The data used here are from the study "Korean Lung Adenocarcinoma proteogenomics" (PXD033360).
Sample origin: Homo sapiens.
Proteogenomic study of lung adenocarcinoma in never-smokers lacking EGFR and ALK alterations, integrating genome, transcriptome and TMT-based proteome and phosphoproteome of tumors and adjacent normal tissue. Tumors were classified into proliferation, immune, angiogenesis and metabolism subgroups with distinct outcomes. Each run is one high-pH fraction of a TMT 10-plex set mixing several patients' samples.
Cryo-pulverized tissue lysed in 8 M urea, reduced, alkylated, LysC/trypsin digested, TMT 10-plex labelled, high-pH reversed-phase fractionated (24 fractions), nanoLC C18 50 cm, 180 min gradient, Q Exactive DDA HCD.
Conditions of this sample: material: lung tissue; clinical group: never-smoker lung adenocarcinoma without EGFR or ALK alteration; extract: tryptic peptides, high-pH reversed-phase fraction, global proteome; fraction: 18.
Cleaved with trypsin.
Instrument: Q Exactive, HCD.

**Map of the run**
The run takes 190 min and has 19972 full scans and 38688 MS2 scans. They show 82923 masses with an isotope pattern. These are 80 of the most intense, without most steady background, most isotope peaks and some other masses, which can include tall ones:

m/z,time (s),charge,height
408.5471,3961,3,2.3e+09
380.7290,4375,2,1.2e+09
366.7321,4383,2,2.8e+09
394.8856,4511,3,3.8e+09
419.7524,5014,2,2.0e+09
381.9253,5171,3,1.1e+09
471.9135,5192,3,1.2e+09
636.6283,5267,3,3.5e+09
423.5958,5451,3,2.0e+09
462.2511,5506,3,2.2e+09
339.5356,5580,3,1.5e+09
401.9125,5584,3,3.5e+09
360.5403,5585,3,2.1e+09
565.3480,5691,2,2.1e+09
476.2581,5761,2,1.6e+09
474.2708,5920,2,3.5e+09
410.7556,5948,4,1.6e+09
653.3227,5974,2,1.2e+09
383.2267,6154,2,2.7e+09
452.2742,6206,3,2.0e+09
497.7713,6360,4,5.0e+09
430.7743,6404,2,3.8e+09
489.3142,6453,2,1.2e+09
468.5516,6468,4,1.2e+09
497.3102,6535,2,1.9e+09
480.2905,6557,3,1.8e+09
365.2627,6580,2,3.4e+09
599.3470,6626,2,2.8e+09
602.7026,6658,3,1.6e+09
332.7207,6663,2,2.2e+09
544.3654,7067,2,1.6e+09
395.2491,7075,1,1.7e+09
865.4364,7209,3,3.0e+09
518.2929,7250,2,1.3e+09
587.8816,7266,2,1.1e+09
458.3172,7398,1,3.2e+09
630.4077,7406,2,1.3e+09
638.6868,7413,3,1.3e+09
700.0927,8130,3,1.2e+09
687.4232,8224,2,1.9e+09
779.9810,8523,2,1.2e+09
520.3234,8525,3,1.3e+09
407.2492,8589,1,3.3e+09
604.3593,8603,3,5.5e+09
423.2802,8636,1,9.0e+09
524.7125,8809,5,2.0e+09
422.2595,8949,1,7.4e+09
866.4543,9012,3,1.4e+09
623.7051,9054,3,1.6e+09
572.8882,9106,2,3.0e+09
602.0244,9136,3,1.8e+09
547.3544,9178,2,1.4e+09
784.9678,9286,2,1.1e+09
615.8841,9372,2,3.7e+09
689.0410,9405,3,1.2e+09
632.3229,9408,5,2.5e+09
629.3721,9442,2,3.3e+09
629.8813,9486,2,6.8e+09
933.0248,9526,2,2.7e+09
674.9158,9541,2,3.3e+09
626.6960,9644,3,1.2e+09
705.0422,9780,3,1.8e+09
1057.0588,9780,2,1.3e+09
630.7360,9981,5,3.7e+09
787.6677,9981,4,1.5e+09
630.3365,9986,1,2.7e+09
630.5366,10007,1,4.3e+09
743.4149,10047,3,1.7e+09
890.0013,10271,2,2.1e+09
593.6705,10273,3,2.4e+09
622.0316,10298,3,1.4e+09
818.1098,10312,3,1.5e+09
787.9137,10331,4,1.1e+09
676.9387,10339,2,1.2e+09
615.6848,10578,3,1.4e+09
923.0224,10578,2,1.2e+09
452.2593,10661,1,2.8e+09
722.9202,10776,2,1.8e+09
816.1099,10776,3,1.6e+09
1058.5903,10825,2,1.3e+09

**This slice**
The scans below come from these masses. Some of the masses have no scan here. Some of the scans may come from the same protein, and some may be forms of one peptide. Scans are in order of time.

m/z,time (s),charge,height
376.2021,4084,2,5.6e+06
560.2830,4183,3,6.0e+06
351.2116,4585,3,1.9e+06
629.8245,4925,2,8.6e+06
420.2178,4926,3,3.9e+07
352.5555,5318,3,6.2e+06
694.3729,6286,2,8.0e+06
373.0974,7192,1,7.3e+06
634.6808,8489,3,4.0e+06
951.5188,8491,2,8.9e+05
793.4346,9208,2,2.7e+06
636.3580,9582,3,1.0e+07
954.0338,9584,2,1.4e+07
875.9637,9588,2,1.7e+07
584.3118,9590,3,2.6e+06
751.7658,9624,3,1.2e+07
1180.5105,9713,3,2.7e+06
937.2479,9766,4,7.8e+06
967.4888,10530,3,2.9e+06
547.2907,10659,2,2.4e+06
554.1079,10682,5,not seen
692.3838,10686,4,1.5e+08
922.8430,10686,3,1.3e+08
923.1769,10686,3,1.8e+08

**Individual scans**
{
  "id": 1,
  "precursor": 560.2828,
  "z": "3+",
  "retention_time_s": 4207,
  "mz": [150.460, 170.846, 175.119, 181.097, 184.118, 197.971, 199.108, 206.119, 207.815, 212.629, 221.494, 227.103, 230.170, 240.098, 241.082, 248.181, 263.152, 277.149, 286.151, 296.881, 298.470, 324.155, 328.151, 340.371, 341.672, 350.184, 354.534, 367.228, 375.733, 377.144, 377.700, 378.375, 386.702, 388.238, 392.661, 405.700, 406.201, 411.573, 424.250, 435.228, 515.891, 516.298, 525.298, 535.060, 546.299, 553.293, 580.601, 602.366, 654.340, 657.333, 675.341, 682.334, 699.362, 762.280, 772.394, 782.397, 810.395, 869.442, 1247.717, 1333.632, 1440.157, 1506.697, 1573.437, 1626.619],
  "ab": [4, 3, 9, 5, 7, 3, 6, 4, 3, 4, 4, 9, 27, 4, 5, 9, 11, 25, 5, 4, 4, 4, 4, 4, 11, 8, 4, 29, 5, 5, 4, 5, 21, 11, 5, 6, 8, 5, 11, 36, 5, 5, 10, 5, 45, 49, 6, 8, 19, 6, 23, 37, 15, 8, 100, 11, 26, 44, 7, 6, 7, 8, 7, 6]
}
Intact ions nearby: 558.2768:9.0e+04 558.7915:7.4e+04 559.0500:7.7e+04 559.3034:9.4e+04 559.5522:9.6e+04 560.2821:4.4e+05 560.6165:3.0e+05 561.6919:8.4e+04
Interpretation: (+229.16)-HGEEQPPETAAQR (prob. 0.99)
Source protein: ERO1-like protein alpha (ERO1A, Q96HE7)
Peak annotations: 175.119 -> y1, 546.299 -> y5, 675.341 -> y6, 772.394 -> y7, 386.702 -> y7²⁺, 869.442 -> y8, 435.228 -> y8²⁺, 367.228 -> b1, 184.118 -> b1²⁺, 424.250 -> b2, 212.629 -> b2²⁺, 553.293 -> b3, 277.149 -> b3²⁺, 682.334 -> b4, 341.672 -> b4²⁺, 810.395 -> b5, 405.700 -> b5²⁺, 286.151 -> y2-NH3, 657.333 -> y6-H2O, 525.298 -> a3, 654.340 -> a4, 782.397 -> a5, 199.108 -> PE-CO internal, 227.103 -> PE internal, 324.155 -> PPE internal, 328.151 -> PET internal, 230.170 -> cleaved tag

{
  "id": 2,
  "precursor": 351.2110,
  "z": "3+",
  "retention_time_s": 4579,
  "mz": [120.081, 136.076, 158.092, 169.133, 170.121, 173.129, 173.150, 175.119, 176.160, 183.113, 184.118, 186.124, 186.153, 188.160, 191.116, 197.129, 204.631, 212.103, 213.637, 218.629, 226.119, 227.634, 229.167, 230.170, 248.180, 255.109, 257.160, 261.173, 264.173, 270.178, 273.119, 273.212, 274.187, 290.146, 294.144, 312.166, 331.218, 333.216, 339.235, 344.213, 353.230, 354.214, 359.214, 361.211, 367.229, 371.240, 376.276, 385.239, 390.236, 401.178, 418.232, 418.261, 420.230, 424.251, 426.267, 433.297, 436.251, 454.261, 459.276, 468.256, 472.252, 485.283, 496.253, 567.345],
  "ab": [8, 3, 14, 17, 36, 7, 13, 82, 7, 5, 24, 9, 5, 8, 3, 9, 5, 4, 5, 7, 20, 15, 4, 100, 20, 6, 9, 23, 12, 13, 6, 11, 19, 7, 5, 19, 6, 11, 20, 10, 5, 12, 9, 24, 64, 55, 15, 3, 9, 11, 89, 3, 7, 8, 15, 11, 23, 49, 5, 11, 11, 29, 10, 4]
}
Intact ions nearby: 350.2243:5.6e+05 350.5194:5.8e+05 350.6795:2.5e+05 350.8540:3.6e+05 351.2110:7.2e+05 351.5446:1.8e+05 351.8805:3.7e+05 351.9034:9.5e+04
Interpretation: (+229.16)-HSLNPVR (prob. 0.98)
Source protein: Probable serine carboxypeptidase CPVL (CPVL, Q9H3G5)
Peak annotations: 175.119 -> y1, 274.187 -> y2, 371.240 -> y3, 186.124 -> y3²⁺, 485.283 -> y4, 367.229 -> b1, 184.118 -> b1²⁺, 454.261 -> b2, 227.634 -> b2²⁺, 567.345 -> b3, 158.092 -> y1-NH3, 257.160 -> y2-NH3, 353.230 -> y3-H2O, 354.214 -> y3-NH3, 468.256 -> y4-NH3, 436.251 -> b2-H2O, 218.629 -> b2-H2O²⁺, 339.235 -> a1, 426.267 -> a2, 169.133 -> PV-CO internal, 197.129 -> PV internal, 212.103 -> NP internal, 230.170 -> cleaved tag

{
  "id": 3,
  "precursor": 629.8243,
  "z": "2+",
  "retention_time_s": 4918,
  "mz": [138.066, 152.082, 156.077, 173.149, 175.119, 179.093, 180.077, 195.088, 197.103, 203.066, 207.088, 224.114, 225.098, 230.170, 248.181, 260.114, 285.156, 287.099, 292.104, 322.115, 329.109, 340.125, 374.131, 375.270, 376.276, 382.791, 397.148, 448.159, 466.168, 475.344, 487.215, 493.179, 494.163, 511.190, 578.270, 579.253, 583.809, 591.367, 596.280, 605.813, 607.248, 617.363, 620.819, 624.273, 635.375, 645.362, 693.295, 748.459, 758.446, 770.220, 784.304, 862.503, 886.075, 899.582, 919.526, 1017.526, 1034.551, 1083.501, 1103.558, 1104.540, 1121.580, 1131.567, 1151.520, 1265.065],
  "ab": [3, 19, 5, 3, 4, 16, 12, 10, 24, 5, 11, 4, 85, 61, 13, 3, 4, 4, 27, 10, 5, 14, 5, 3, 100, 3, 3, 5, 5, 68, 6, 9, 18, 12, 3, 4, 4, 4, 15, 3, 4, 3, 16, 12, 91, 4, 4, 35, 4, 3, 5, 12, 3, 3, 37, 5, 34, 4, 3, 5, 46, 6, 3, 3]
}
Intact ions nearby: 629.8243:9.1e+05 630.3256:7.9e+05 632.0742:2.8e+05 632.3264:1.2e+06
Interpretation: HSDGNLC(+57.02)VK(+229.16) (prob. 0.99)
Source protein: Signal recognition particle 9 kDa protein (SRP9, P49458)
Peak annotations: 376.276 -> y1, 475.344 -> y2, 635.375 -> y3, 748.459 -> y4, 862.503 -> y5, 919.526 -> y6, 1034.551 -> y7, 1121.580 -> y8, 225.098 -> b2, 340.125 -> b3, 397.148 -> b4, 511.190 -> b5, 624.273 -> b6, 784.304 -> b7, 617.363 -> y3-H2O, 1017.526 -> y7-NH3, 207.088 -> b2-H2O, 322.115 -> b3-H2O, 493.179 -> b5-H2O, 494.163 -> b5-NH3, 607.248 -> b6-NH3, 197.103 -> a2, 596.280 -> a6, 620.819 -> precursor-H2O²⁺, 203.066 -> SD internal, 285.156 -> GNL internal, 287.099 -> DGN internal, 374.131 -> SDGN internal, 230.170 -> cleaved tag

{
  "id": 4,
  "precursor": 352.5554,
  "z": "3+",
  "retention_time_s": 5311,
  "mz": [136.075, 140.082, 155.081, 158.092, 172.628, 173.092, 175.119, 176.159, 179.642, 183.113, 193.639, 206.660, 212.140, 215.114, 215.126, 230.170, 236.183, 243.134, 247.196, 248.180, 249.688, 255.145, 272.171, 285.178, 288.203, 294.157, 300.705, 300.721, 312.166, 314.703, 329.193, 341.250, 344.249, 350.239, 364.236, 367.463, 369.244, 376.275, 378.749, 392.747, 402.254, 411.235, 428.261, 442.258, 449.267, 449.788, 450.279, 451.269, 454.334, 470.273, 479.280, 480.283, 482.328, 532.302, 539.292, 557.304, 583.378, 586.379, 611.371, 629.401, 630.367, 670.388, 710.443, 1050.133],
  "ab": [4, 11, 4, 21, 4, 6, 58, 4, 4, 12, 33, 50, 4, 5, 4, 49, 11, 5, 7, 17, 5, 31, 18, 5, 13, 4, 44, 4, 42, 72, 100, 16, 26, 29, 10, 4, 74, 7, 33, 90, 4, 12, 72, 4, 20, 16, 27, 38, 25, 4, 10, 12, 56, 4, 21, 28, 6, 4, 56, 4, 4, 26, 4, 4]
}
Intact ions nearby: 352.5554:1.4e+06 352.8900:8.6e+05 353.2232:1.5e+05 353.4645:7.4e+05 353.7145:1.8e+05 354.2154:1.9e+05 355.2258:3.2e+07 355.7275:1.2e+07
Interpretation: (+229.16)-RLLDGPR (prob. 0.98)
Source protein: Proline-rich transmembrane protein 3 (PRRT3, Q5FWE3)
Peak annotations: 175.119 -> y1, 272.171 -> y2, 329.193 -> y3, 557.304 -> y5, 670.388 -> y6, 193.639 -> b1²⁺, 364.236 -> b4²⁺, 392.747 -> b5²⁺, 158.092 -> y1-NH3, 255.145 -> y2-NH3, 312.166 -> y3-NH3, 539.292 -> y5-H2O, 482.328 -> b2-NH3, 710.443 -> b4-NH3, 230.170 -> cleaved tag

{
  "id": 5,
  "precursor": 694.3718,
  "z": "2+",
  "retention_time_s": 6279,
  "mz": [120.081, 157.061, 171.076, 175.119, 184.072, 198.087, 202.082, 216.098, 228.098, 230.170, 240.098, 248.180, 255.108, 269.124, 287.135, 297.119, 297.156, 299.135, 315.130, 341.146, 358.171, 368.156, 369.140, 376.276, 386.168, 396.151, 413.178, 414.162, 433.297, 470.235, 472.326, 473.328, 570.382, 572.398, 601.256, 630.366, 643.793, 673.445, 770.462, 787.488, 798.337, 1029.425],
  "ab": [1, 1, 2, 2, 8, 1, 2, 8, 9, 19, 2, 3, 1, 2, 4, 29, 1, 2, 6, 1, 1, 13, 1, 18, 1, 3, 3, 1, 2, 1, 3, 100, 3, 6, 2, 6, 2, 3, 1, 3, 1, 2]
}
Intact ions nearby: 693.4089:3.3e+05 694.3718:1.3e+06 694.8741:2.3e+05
Interpretation: (+42.01)-ANSANTNTVPK(+229.16) (prob. 0.99)
Source protein: Transcription initiation factor IIA subunit 1 (GTF2A1, P52655)
Peak annotations: 376.276 -> y1, 473.328 -> y2, 572.398 -> y3, 673.445 -> y4, 787.488 -> y5, 228.098 -> b2, 315.130 -> b3, 386.168 -> b4, 601.256 -> b6, 770.462 -> y5-NH3, 297.119 -> b3-H2O, 368.156 -> b4-H2O, 369.140 -> b4-NH3, 798.337 -> b8-H2O, 287.135 -> a3, 358.171 -> a4, 184.072 -> NS-H2O internal, 198.087 -> NT-H2O internal, 202.082 -> NS internal, 216.098 -> NT internal, 230.170 -> cleaved tag

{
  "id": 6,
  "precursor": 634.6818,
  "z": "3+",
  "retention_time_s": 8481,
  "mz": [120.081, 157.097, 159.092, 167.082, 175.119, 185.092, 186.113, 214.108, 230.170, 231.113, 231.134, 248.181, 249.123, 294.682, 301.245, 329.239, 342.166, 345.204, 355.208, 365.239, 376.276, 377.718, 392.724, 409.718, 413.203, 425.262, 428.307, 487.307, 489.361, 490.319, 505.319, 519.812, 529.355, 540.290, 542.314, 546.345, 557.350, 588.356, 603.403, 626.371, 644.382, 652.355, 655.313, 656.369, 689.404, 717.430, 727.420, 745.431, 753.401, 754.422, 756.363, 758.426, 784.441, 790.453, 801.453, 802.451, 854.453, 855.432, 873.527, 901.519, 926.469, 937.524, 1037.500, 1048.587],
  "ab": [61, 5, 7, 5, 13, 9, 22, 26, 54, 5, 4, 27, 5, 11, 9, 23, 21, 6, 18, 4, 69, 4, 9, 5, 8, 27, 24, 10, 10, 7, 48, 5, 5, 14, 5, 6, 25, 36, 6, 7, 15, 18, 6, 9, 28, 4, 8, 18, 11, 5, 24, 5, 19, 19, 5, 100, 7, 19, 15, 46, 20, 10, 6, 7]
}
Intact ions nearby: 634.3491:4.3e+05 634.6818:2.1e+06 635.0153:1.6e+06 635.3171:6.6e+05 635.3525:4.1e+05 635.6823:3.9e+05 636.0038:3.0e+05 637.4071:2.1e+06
Interpretation: (+229.16)-VVESTGVFTTM(+15.99)EK(+229.16) (prob. 0.99)
Source protein: Glyceraldehyde-3-phosphate dehydrogenase (GAPDH, P04406)
Peak annotations: 376.276 -> y1, 505.319 -> y2, 652.355 -> y3, 753.401 -> y4, 854.453 -> y5, 329.239 -> b1, 428.307 -> b2, 557.350 -> b3, 644.382 -> b4, 745.431 -> b5, 802.451 -> b6, 901.519 -> b7, 1048.587 -> b8, 487.307 -> y2-H2O, 588.356 -> y3-CH4SO, 689.404 -> y4-CH4SO, 790.453 -> y5-CH4SO, 937.524 -> y6-CH4SO, 626.371 -> b4-H2O, 727.420 -> b5-H2O, 784.441 -> b6-H2O, 301.245 -> a1, 529.355 -> a3, 717.430 -> a5, 873.527 -> a7, 157.097 -> GV internal, 231.113 -> FT-H2O internal, 249.123 -> FT internal, 120.081 -> imm F, 230.170 -> cleaved tag

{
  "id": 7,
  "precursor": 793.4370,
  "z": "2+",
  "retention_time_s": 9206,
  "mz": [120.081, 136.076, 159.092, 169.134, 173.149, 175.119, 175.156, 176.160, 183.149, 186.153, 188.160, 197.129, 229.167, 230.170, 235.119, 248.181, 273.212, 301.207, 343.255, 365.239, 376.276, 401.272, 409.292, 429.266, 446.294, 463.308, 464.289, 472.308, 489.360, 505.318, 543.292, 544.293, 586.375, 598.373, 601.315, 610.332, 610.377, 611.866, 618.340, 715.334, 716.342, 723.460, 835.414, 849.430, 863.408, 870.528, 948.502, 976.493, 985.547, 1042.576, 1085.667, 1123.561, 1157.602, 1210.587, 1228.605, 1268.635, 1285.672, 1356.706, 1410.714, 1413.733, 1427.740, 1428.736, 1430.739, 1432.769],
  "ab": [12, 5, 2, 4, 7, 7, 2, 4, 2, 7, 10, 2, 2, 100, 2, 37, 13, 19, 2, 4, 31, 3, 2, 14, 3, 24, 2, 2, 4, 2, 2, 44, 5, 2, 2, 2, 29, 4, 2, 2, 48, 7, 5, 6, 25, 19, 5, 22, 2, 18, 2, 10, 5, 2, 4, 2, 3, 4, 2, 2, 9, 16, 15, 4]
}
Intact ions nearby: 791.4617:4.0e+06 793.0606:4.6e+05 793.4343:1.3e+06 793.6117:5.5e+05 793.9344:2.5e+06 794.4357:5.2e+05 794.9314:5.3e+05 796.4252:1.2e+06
Interpretation: (+229.16)-AQDGDFIFSK(+229.16) (prob. 0.99)
Source protein: Prostaglandin F2 receptor negative regulator (PTGFRN, Q9P2B2)
Peak annotations: 376.276 -> y1, 463.308 -> y2, 610.377 -> y3, 723.460 -> y4, 870.528 -> y5, 985.547 -> y6, 1042.576 -> y7, 1157.602 -> y8, 1285.672 -> y9, 301.207 -> b1, 429.266 -> b2, 544.293 -> b3, 601.315 -> b4, 716.342 -> b5, 863.408 -> b6, 976.493 -> b7, 1123.561 -> b8, 1210.587 -> b9, 1268.635 -> y9-NH3, 273.212 -> a1, 401.272 -> a2, 835.414 -> a6, 948.502 -> a7, 120.081 -> imm F, 230.170 -> cleaved tag

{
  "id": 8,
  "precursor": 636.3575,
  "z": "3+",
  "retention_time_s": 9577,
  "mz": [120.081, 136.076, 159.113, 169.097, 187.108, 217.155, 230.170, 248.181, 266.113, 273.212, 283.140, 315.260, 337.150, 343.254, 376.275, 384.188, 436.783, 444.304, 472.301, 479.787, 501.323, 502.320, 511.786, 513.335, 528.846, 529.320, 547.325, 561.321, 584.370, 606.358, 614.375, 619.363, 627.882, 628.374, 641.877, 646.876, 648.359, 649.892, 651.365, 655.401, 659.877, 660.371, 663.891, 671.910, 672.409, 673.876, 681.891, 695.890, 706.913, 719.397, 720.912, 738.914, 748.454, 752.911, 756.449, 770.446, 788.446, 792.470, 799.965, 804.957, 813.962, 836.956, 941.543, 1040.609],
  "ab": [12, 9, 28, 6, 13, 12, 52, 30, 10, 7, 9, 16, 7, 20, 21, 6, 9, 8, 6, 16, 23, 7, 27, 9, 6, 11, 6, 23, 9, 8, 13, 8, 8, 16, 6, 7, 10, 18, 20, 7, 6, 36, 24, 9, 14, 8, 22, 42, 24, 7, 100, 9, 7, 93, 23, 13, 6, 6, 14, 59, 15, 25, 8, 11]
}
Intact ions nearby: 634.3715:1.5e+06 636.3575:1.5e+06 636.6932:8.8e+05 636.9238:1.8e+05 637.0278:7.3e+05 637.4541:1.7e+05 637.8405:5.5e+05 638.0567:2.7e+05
Interpretation: (+229.16)-LTGM(+15.99)AFRVPTANVSVV (prob. 0.99)
Source protein: Glyceraldehyde-3-phosphate dehydrogenase (GAPDH, P04406)
Peak annotations: 217.155 -> y2, 343.254 -> b1, 444.304 -> b2, 501.323 -> b3, 648.359 -> b4, 719.397 -> b5, 511.786 -> b7²⁺, 561.321 -> b8²⁺, 660.371 -> b10²⁺, 695.890 -> b11²⁺, 752.911 -> b12²⁺, 655.401 -> b5-CH4SO, 651.365 -> b10-H2O²⁺, 836.956 -> b14-H2O²⁺, 315.260 -> a1, 384.188 -> PTAN internal, 120.081 -> imm F, 230.170 -> cleaved tag

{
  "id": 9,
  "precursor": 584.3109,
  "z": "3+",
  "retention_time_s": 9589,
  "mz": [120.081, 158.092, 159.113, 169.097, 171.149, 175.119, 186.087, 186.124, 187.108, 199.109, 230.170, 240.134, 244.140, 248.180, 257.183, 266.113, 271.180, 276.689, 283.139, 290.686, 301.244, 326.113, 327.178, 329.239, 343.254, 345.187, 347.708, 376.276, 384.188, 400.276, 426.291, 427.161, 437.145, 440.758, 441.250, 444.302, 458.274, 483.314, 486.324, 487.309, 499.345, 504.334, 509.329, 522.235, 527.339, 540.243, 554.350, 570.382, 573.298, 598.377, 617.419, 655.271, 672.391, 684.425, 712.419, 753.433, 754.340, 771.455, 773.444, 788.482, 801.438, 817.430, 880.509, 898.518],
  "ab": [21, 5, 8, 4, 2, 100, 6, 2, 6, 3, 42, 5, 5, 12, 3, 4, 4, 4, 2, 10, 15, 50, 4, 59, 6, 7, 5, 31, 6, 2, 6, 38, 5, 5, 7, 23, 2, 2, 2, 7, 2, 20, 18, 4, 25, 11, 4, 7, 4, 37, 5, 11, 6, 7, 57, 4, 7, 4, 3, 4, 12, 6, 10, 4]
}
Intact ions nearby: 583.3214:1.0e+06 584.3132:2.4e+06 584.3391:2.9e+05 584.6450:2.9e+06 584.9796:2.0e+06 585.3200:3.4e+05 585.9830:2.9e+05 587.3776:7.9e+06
Interpretation: (+229.16)-VPTANVSVVDLTC(+47.98)R (prob. 0.90)
Source protein: Glyceraldehyde-3-phosphate dehydrogenase (GAPDH, P04406)
Peak annotations: 175.119 -> y1, 326.113 -> y2, 427.161 -> y3, 540.243 -> y4, 655.271 -> y5, 754.340 -> y6, 329.239 -> b1, 426.291 -> b2, 527.339 -> b3, 598.377 -> b4, 712.419 -> b5, 898.518 -> b7, 158.092 -> y1-NH3, 522.235 -> y4-H2O, 509.329 -> b3-H2O, 880.509 -> b7-H2O, 301.244 -> a1, 499.345 -> a3, 570.382 -> a4, 684.425 -> a5, 159.113 -> VS-CO internal, 169.097 -> VS-H2O internal, 186.087 -> AN internal, 187.108 -> VS internal, 199.109 -> PT internal, 384.188 -> PTAN internal, 230.170 -> cleaved tag

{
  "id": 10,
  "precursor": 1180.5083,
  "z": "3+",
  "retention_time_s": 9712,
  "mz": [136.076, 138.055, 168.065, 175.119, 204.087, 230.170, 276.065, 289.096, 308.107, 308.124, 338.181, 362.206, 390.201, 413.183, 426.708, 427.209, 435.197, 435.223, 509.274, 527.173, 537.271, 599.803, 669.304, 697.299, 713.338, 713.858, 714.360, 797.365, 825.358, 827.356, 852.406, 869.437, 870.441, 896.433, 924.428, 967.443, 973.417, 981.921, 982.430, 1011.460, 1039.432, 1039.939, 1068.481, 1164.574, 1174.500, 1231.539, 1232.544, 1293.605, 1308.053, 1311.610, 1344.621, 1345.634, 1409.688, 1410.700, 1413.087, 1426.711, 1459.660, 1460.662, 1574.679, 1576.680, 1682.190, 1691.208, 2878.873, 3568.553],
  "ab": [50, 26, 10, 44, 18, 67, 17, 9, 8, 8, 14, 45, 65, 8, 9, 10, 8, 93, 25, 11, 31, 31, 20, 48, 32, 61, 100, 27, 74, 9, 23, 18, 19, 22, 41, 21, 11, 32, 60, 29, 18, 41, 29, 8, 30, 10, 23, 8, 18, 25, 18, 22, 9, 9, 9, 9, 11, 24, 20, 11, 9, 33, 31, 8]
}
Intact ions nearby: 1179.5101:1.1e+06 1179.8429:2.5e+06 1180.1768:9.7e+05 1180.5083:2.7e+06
Interpretation: (+229.16)-C(+57.02)FC(+57.02)QVSGYLDDC(+57.02)TC(+57.02)DVETIDRFNNYR at M+3 (prob. 0.99)
Source protein: ERO1-like protein alpha (ERO1A, Q96HE7)
Peak annotations: 175.119 -> y1, 338.181 -> y2, 713.338 -> y5, 869.437 -> y6, 435.223 -> y6²⁺, 599.803 -> y9²⁺, 1426.711 -> y11, 713.858 -> y11²⁺, 981.921 -> y15²⁺, 1039.432 -> y16²⁺, 390.201 -> b1, 537.271 -> b2, 697.299 -> b3, 825.358 -> b4, 924.428 -> b5, 1011.460 -> b6, 1068.481 -> b7, 1231.539 -> b8, 1344.621 -> b9, 1459.660 -> b10, 1574.679 -> b11, 435.197 -> y3-NH3, 852.406 -> y6-NH3, 426.708 -> y6-NH3²⁺, 967.443 -> y7-NH3, 1409.688 -> y11-NH3, 973.417 -> y15-NH3²⁺, 362.206 -> a1, 509.274 -> a2, 669.304 -> a3, 797.365 -> a4, 896.433 -> a5, 276.065 -> DC(+57.02) internal, 289.096 -> C(+57.02)Q internal, 308.107 -> FC(+57.02) internal, 308.124 -> SGY internal, 136.076 -> imm Y, 230.170 -> cleaved tag, 427.209 -> y6-NH3²⁺ isotope, 714.360 -> y11²⁺ isotope, 870.441 -> y6 isotope, 982.430 -> y15²⁺ isotope, 1039.939 -> y16²⁺ isotope, 1232.544 -> b8 isotope, 1345.634 -> b9 isotope, 1410.700 -> y11-NH3 isotope, 1460.662 -> b10 isotope

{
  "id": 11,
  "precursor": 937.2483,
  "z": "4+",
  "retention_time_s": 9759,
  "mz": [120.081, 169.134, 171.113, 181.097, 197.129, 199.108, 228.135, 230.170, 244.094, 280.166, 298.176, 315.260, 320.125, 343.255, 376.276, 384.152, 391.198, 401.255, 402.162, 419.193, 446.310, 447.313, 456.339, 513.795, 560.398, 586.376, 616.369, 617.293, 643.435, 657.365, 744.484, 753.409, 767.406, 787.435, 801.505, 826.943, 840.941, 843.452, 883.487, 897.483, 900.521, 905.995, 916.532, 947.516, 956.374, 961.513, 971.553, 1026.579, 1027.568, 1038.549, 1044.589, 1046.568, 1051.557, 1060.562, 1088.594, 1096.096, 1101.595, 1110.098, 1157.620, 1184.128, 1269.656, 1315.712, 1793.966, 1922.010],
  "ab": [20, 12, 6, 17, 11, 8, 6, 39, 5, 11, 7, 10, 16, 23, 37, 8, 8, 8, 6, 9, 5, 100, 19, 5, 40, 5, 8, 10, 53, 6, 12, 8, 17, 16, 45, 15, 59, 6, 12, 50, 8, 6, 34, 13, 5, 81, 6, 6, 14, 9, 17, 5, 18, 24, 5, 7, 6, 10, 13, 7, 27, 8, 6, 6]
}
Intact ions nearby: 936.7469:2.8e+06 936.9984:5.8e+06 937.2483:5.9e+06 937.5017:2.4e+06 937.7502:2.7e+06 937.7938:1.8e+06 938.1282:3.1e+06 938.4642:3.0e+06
Interpretation: (+229.16)-LLC(+57.02)GGGIAADRGYFIQPTVFGDVQDGM(+15.99)TIAK(+229.16) at M+1 (prob. 0.90)
Source protein: Aldehyde dehydrogenase, mitochondrial (ALDH2, P05091)
Peak annotations: 376.276 -> y1, 447.313 -> y2, 560.398 -> y3, 343.255 -> b1, 456.339 -> b2, 616.369 -> b3, 787.435 -> b6, 900.521 -> b7, 971.553 -> b8, 1157.620 -> b10, 657.365 -> b11²⁺, 767.406 -> b13²⁺, 840.941 -> b14²⁺, 1793.966 -> b15, 897.483 -> b15²⁺, 1922.010 -> b16, 961.513 -> b16²⁺, 1060.562 -> b18²⁺, 1110.098 -> b19²⁺, 1269.656 -> b22²⁺, 643.435 -> y4-H2O, 744.484 -> y5-CH4SO, 801.505 -> y6-CH4SO, 916.532 -> y7-CH4SO, 1044.589 -> y8-CH4SO, 1315.712 -> y11-CH4SO, 1051.557 -> b18-H2O²⁺, 315.260 -> a1, 171.113 -> GI internal, 181.097 -> PT-H2O internal, 199.108 -> PT internal, 228.135 -> VQ internal, 244.094 -> QD internal, 280.166 -> PTV-H2O internal, 298.176 -> PTV internal, 320.125 -> FGD internal, 419.193 -> VFGD internal, 617.293 -> PTVFGD internal, 120.081 -> imm F, 230.170 -> cleaved tag

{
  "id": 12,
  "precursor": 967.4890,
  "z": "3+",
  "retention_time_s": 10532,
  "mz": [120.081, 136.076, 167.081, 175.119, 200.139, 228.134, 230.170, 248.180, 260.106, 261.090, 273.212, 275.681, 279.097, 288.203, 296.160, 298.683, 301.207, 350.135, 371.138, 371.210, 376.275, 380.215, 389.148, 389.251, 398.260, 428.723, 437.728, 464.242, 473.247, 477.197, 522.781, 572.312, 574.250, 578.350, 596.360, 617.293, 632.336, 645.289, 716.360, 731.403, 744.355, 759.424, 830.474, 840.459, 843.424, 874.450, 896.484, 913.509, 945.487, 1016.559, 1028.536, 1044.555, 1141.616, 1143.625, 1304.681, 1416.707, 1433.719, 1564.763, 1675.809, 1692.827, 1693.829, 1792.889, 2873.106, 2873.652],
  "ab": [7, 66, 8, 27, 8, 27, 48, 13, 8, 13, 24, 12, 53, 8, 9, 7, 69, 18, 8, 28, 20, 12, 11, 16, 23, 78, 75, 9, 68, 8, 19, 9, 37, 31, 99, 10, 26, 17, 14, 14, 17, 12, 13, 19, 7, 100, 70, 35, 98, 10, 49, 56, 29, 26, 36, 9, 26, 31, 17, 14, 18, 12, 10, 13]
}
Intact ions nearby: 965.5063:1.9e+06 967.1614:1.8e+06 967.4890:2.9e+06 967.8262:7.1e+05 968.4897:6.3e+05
Interpretation: (+229.16)-APPTYDAVVQMEYLDM(+15.99)VVNETLR at M+1 (prob. 0.55) or (+229.16)-APPTYDAVVQM(+15.99)EYLDMVVNETLR at M+1 (prob. 0.45)
Source protein: Cytochrome P450 3A5 (CYP3A5, P20815)
Peak annotations (best match): 175.119 -> y1, 288.203 -> y2, 389.251 -> y3, 632.336 -> y5, 731.403 -> y6, 830.474 -> y7, 301.207 -> b1, 398.260 -> b2, 596.360 -> b4, 759.424 -> b5, 874.450 -> b6, 945.487 -> b7, 1044.555 -> b8, 1143.625 -> b9, 913.509 -> y8-CH4SO, 1028.536 -> y9-CH4SO, 1141.616 -> y10-CH4SO, 1304.681 -> y11-CH4SO, 1433.719 -> y12-CH4SO, 1564.763 -> y13-CH4SO, 1692.827 -> y14-CH4SO, 578.350 -> b4-H2O, 273.212 -> a1, 1016.559 -> a8, 296.160 -> PPT internal, 350.135 -> YDA internal, 371.138 -> QME-H2O internal, 389.148 -> QME internal, 477.197 -> PTYD internal, 574.250 -> PPTYD internal, 645.289 -> PPTYDA internal, 136.076 -> imm Y, 230.170 -> cleaved tag, 1693.829 -> y14-CH4SO isotope

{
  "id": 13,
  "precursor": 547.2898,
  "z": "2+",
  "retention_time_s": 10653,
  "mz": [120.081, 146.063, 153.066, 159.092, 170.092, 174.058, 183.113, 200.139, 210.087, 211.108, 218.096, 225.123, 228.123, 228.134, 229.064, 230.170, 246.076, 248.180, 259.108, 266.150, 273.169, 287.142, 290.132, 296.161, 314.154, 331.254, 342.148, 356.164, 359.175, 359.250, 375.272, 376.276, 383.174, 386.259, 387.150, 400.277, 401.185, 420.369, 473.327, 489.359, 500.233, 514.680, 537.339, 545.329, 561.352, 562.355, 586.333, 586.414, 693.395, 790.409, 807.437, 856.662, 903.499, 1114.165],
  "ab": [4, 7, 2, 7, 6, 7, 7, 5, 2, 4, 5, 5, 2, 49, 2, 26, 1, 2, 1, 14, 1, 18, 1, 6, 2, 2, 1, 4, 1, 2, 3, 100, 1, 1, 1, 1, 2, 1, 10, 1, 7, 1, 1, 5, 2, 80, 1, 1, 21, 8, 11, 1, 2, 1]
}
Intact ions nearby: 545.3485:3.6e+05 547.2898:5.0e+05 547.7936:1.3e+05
Interpretation: (+42.01)-MVGAMWK(+229.16) (prob. 0.95)
Source protein: Probable serine carboxypeptidase CPVL (CPVL, Q9H3G5)
Peak annotations: 376.276 -> y1, 562.355 -> y2, 693.395 -> y3, 174.058 -> b1, 401.185 -> b4, 359.250 -> y1-NH3, 545.329 -> y2-NH3, 903.499 -> y6-NH3, 383.174 -> b4-H2O, 146.063 -> a1, 228.134 -> VGA internal, 359.175 -> VGAM internal, 159.092 -> imm W, 230.170 -> cleaved tag

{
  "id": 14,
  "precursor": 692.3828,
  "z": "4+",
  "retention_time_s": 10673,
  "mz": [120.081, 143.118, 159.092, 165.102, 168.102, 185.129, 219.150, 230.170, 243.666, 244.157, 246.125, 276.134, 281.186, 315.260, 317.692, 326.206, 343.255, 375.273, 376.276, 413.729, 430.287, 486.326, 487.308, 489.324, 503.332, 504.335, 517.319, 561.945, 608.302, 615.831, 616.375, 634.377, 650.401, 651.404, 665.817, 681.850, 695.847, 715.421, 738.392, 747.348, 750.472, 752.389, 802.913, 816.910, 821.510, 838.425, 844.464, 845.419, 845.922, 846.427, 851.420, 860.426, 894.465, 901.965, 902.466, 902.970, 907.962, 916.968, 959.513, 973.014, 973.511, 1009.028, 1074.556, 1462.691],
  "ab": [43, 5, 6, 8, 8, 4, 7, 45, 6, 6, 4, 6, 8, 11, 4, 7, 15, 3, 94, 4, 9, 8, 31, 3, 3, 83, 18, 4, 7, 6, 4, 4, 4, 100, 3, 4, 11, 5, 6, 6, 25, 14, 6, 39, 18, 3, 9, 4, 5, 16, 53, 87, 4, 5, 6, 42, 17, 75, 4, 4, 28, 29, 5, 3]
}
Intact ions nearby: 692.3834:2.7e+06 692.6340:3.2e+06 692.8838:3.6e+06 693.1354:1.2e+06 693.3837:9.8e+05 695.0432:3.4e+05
Interpretation: (+229.16)-ISSPTETERC(+57.02)IESLIAVFQK(+229.16) (prob. 0.99)
Source protein: Protein S100-A11 (S100A11, P31949)
Peak annotations: 376.276 -> y1, 504.335 -> y2, 651.404 -> y3, 326.206 -> y3²⁺, 750.472 -> y4, 821.510 -> y5, 343.255 -> b1, 430.287 -> b2, 517.319 -> b3, 715.421 -> b5, 844.464 -> b6, 1074.556 -> b8, 615.831 -> b9²⁺, 695.847 -> b10²⁺, 752.389 -> b11²⁺, 816.910 -> b12²⁺, 860.426 -> b13²⁺, 916.968 -> b14²⁺, 973.511 -> b15²⁺, 1009.028 -> b16²⁺, 486.326 -> y2-H2O, 487.308 -> y2-NH3, 244.157 -> y2-NH3²⁺, 634.377 -> y3-NH3, 317.692 -> y3-NH3²⁺, 851.420 -> b13-H2O²⁺, 907.962 -> b14-H2O²⁺, 315.260 -> a1, 489.324 -> a3, 185.129 -> IA internal, 276.134 -> FQ internal, 120.081 -> imm F, 230.170 -> cleaved tag

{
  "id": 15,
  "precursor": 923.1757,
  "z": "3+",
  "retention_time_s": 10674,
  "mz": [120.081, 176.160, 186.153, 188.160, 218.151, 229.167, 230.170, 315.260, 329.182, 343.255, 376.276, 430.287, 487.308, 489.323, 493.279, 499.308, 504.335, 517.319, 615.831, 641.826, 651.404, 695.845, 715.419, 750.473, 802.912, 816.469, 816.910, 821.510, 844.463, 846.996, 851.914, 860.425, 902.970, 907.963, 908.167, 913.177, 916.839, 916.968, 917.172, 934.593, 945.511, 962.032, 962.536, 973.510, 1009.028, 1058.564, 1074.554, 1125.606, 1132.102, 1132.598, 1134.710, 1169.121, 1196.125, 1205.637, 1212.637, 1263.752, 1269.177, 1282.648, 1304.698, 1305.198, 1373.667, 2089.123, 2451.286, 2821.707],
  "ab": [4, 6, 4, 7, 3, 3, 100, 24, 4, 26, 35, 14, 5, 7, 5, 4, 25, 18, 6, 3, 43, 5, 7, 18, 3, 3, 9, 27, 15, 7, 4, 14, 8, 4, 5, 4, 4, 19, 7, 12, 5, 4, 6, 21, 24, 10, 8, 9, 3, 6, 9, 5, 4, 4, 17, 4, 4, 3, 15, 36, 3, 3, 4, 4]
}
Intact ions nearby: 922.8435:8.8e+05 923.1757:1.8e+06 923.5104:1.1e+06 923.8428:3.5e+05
Interpretation: (+229.16)-ISSPTETERC(+57.02)IESLIAVFQK(+229.16) at M+1 (prob. 0.99)
Source protein: Protein S100-A11 (S100A11, P31949)
Peak annotations: 376.276 -> y1, 504.335 -> y2, 651.404 -> y3, 750.473 -> y4, 821.510 -> y5, 934.593 -> y6, 1134.710 -> y8, 1263.752 -> y9, 846.996 -> y12²⁺, 962.032 -> y14²⁺, 1125.606 -> y17²⁺, 1169.121 -> y18²⁺, 1212.637 -> y19²⁺, 343.255 -> b1, 430.287 -> b2, 517.319 -> b3, 715.419 -> b5, 844.463 -> b6, 945.511 -> b7, 1074.554 -> b8, 615.831 -> b9²⁺, 695.845 -> b10²⁺, 816.910 -> b12²⁺, 860.425 -> b13²⁺, 916.968 -> b14²⁺, 973.510 -> b15²⁺, 1009.028 -> b16²⁺, 1058.564 -> b17²⁺, 1132.102 -> b18²⁺, 1196.125 -> b19²⁺, 487.308 -> y2-NH3, 499.308 -> b3-H2O, 1373.667 -> b10-NH3, 851.914 -> b13-NH3²⁺, 907.963 -> b14-H2O²⁺, 315.260 -> a1, 489.323 -> a3, 816.469 -> a6, 916.839 -> precursor-H2O³⁺, 917.172 -> precursor-NH3³⁺, 120.081 -> imm F, 230.170 -> cleaved tag, 962.536 -> y14²⁺ isotope, 1132.598 -> b18²⁺ isotope

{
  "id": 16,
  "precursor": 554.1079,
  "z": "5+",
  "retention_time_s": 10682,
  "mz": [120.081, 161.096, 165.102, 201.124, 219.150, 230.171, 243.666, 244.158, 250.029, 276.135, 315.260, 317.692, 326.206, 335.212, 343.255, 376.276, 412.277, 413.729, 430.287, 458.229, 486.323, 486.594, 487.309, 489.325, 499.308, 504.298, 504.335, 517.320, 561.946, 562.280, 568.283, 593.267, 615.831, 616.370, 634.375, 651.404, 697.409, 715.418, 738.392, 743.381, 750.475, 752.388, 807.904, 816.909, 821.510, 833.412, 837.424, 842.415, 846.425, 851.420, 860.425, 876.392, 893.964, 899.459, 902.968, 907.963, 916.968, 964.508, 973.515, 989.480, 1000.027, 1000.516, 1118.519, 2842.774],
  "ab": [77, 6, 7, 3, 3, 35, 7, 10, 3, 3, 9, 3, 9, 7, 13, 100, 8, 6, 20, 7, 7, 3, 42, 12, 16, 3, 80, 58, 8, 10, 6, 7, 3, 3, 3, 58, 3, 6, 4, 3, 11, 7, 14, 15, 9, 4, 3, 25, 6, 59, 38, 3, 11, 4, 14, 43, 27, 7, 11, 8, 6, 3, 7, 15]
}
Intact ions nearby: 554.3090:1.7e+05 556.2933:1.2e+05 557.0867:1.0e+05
Same neutral mass as scan 14, in a different charge state and at about the same time. Shared peaks include that scan's b14²⁺, b15²⁺, y1, y2, y3, y3²⁺, y4 and y5.
Interpretation: (+229.16)-ISSPTETERC(+57.02)IESLIAVFQK(+229.16) (prob. 0.99)
Source protein: Protein S100-A11 (S100A11, P31949)
Peak annotations: 376.276 -> y1, 504.335 -> y2, 651.404 -> y3, 326.206 -> y3²⁺, 750.475 -> y4, 821.510 -> y5, 343.255 -> b1, 430.287 -> b2, 517.320 -> b3, 715.418 -> b5, 615.831 -> b9²⁺, 752.388 -> b11²⁺, 816.909 -> b12²⁺, 860.425 -> b13²⁺, 916.968 -> b14²⁺, 973.515 -> b15²⁺, 486.323 -> y2-H2O, 487.309 -> y2-NH3, 244.158 -> y2-NH3²⁺, 634.375 -> y3-NH3, 317.692 -> y3-NH3²⁺, 412.277 -> b2-H2O, 499.308 -> b3-H2O, 697.409 -> b5-H2O, 743.381 -> b11-H2O²⁺, 807.904 -> b12-H2O²⁺, 851.420 -> b13-H2O²⁺, 907.963 -> b14-H2O²⁺, 964.508 -> b15-H2O²⁺, 1000.027 -> b16-H2O²⁺, 1000.516 -> b16-NH3²⁺, 315.260 -> a1, 489.325 -> a3, 201.124 -> SL internal, 276.135 -> FQ internal, 120.081 -> imm F, 230.171 -> cleaved tag

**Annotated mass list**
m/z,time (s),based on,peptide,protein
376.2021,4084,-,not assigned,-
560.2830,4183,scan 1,(+229.16)-HGEEQPPETAAQR,ERO1A
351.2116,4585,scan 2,(+229.16)-HSLNPVR,CPVL
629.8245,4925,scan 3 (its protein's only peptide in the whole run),HSDGNLC(+57.02)VK(+229.16),SRP9 (rests on one peptide)
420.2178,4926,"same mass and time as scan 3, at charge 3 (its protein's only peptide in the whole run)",HSDGNLC(+57.02)VK(+229.16),SRP9 (rests on one peptide)
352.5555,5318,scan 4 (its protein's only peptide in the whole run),(+229.16)-RLLDGPR,PRRT3 (rests on one peptide)
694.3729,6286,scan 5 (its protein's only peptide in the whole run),(+42.01)-ANSANTNTVPK(+229.16),GTF2A1 (rests on one peptide)
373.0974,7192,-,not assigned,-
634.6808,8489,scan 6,(+229.16)-VVESTGVFTTM(+15.99)EK(+229.16),GAPDH
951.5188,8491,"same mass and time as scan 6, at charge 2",(+229.16)-VVESTGVFTTM(+15.99)EK(+229.16),GAPDH
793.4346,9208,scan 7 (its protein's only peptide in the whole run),(+229.16)-AQDGDFIFSK(+229.16),PTGFRN (rests on one peptide)
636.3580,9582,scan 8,(+229.16)-LTGM(+15.99)AFRVPTANVSVV,GAPDH
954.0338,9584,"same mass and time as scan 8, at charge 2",(+229.16)-LTGM(+15.99)AFRVPTANVSVV,GAPDH
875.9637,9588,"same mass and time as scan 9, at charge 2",(+229.16)-VPTANVSVVDLTC(+47.98)R,GAPDH
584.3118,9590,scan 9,(+229.16)-VPTANVSVVDLTC(+47.98)R,GAPDH
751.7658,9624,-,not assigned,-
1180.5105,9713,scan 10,(+229.16)-C(+57.02)FC(+57.02)QVSGYLDDC(+57.02)TC(+57.02)DVETIDRFNNYR at M+3,ERO1A
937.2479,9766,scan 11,(+229.16)-LLC(+57.02)GGGIAADRGYFIQPTVFGDVQDGM(+15.99)TIAK(+229.16) at M+1,ALDH2
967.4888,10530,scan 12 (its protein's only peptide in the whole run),(+229.16)-APPTYDAVVQMEYLDM(+15.99)VVNETLR at M+1 (site uncertain),CYP3A5 (rests on one peptide)
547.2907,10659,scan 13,(+42.01)-MVGAMWK(+229.16),CPVL
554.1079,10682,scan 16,(+229.16)-ISSPTETERC(+57.02)IESLIAVFQK(+229.16),S100A11
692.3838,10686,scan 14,(+229.16)-ISSPTETERC(+57.02)IESLIAVFQK(+229.16),S100A11
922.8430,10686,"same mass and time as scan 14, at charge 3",(+229.16)-ISSPTETERC(+57.02)IESLIAVFQK(+229.16),S100A11
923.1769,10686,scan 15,(+229.16)-ISSPTETERC(+57.02)IESLIAVFQK(+229.16) at M+1,S100A11

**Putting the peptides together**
- Scans 1 and 10: 2 peptides of ERO1-like protein alpha (ERO1A, Q96HE7). These scans cover residues 22-60 of its 468 residues.
- Scans 2 and 13: 2 peptides of Probable serine carboxypeptidase CPVL (CPVL, Q9H3G5). These scans cover residues 1-7 and 218-224 of its 476 residues.
- Scans 6, 8 and 9: 3 peptides of Glyceraldehyde-3-phosphate dehydrogenase (GAPDH, P04406). These scans cover residues 95-107 and 228-248 of its 335 residues.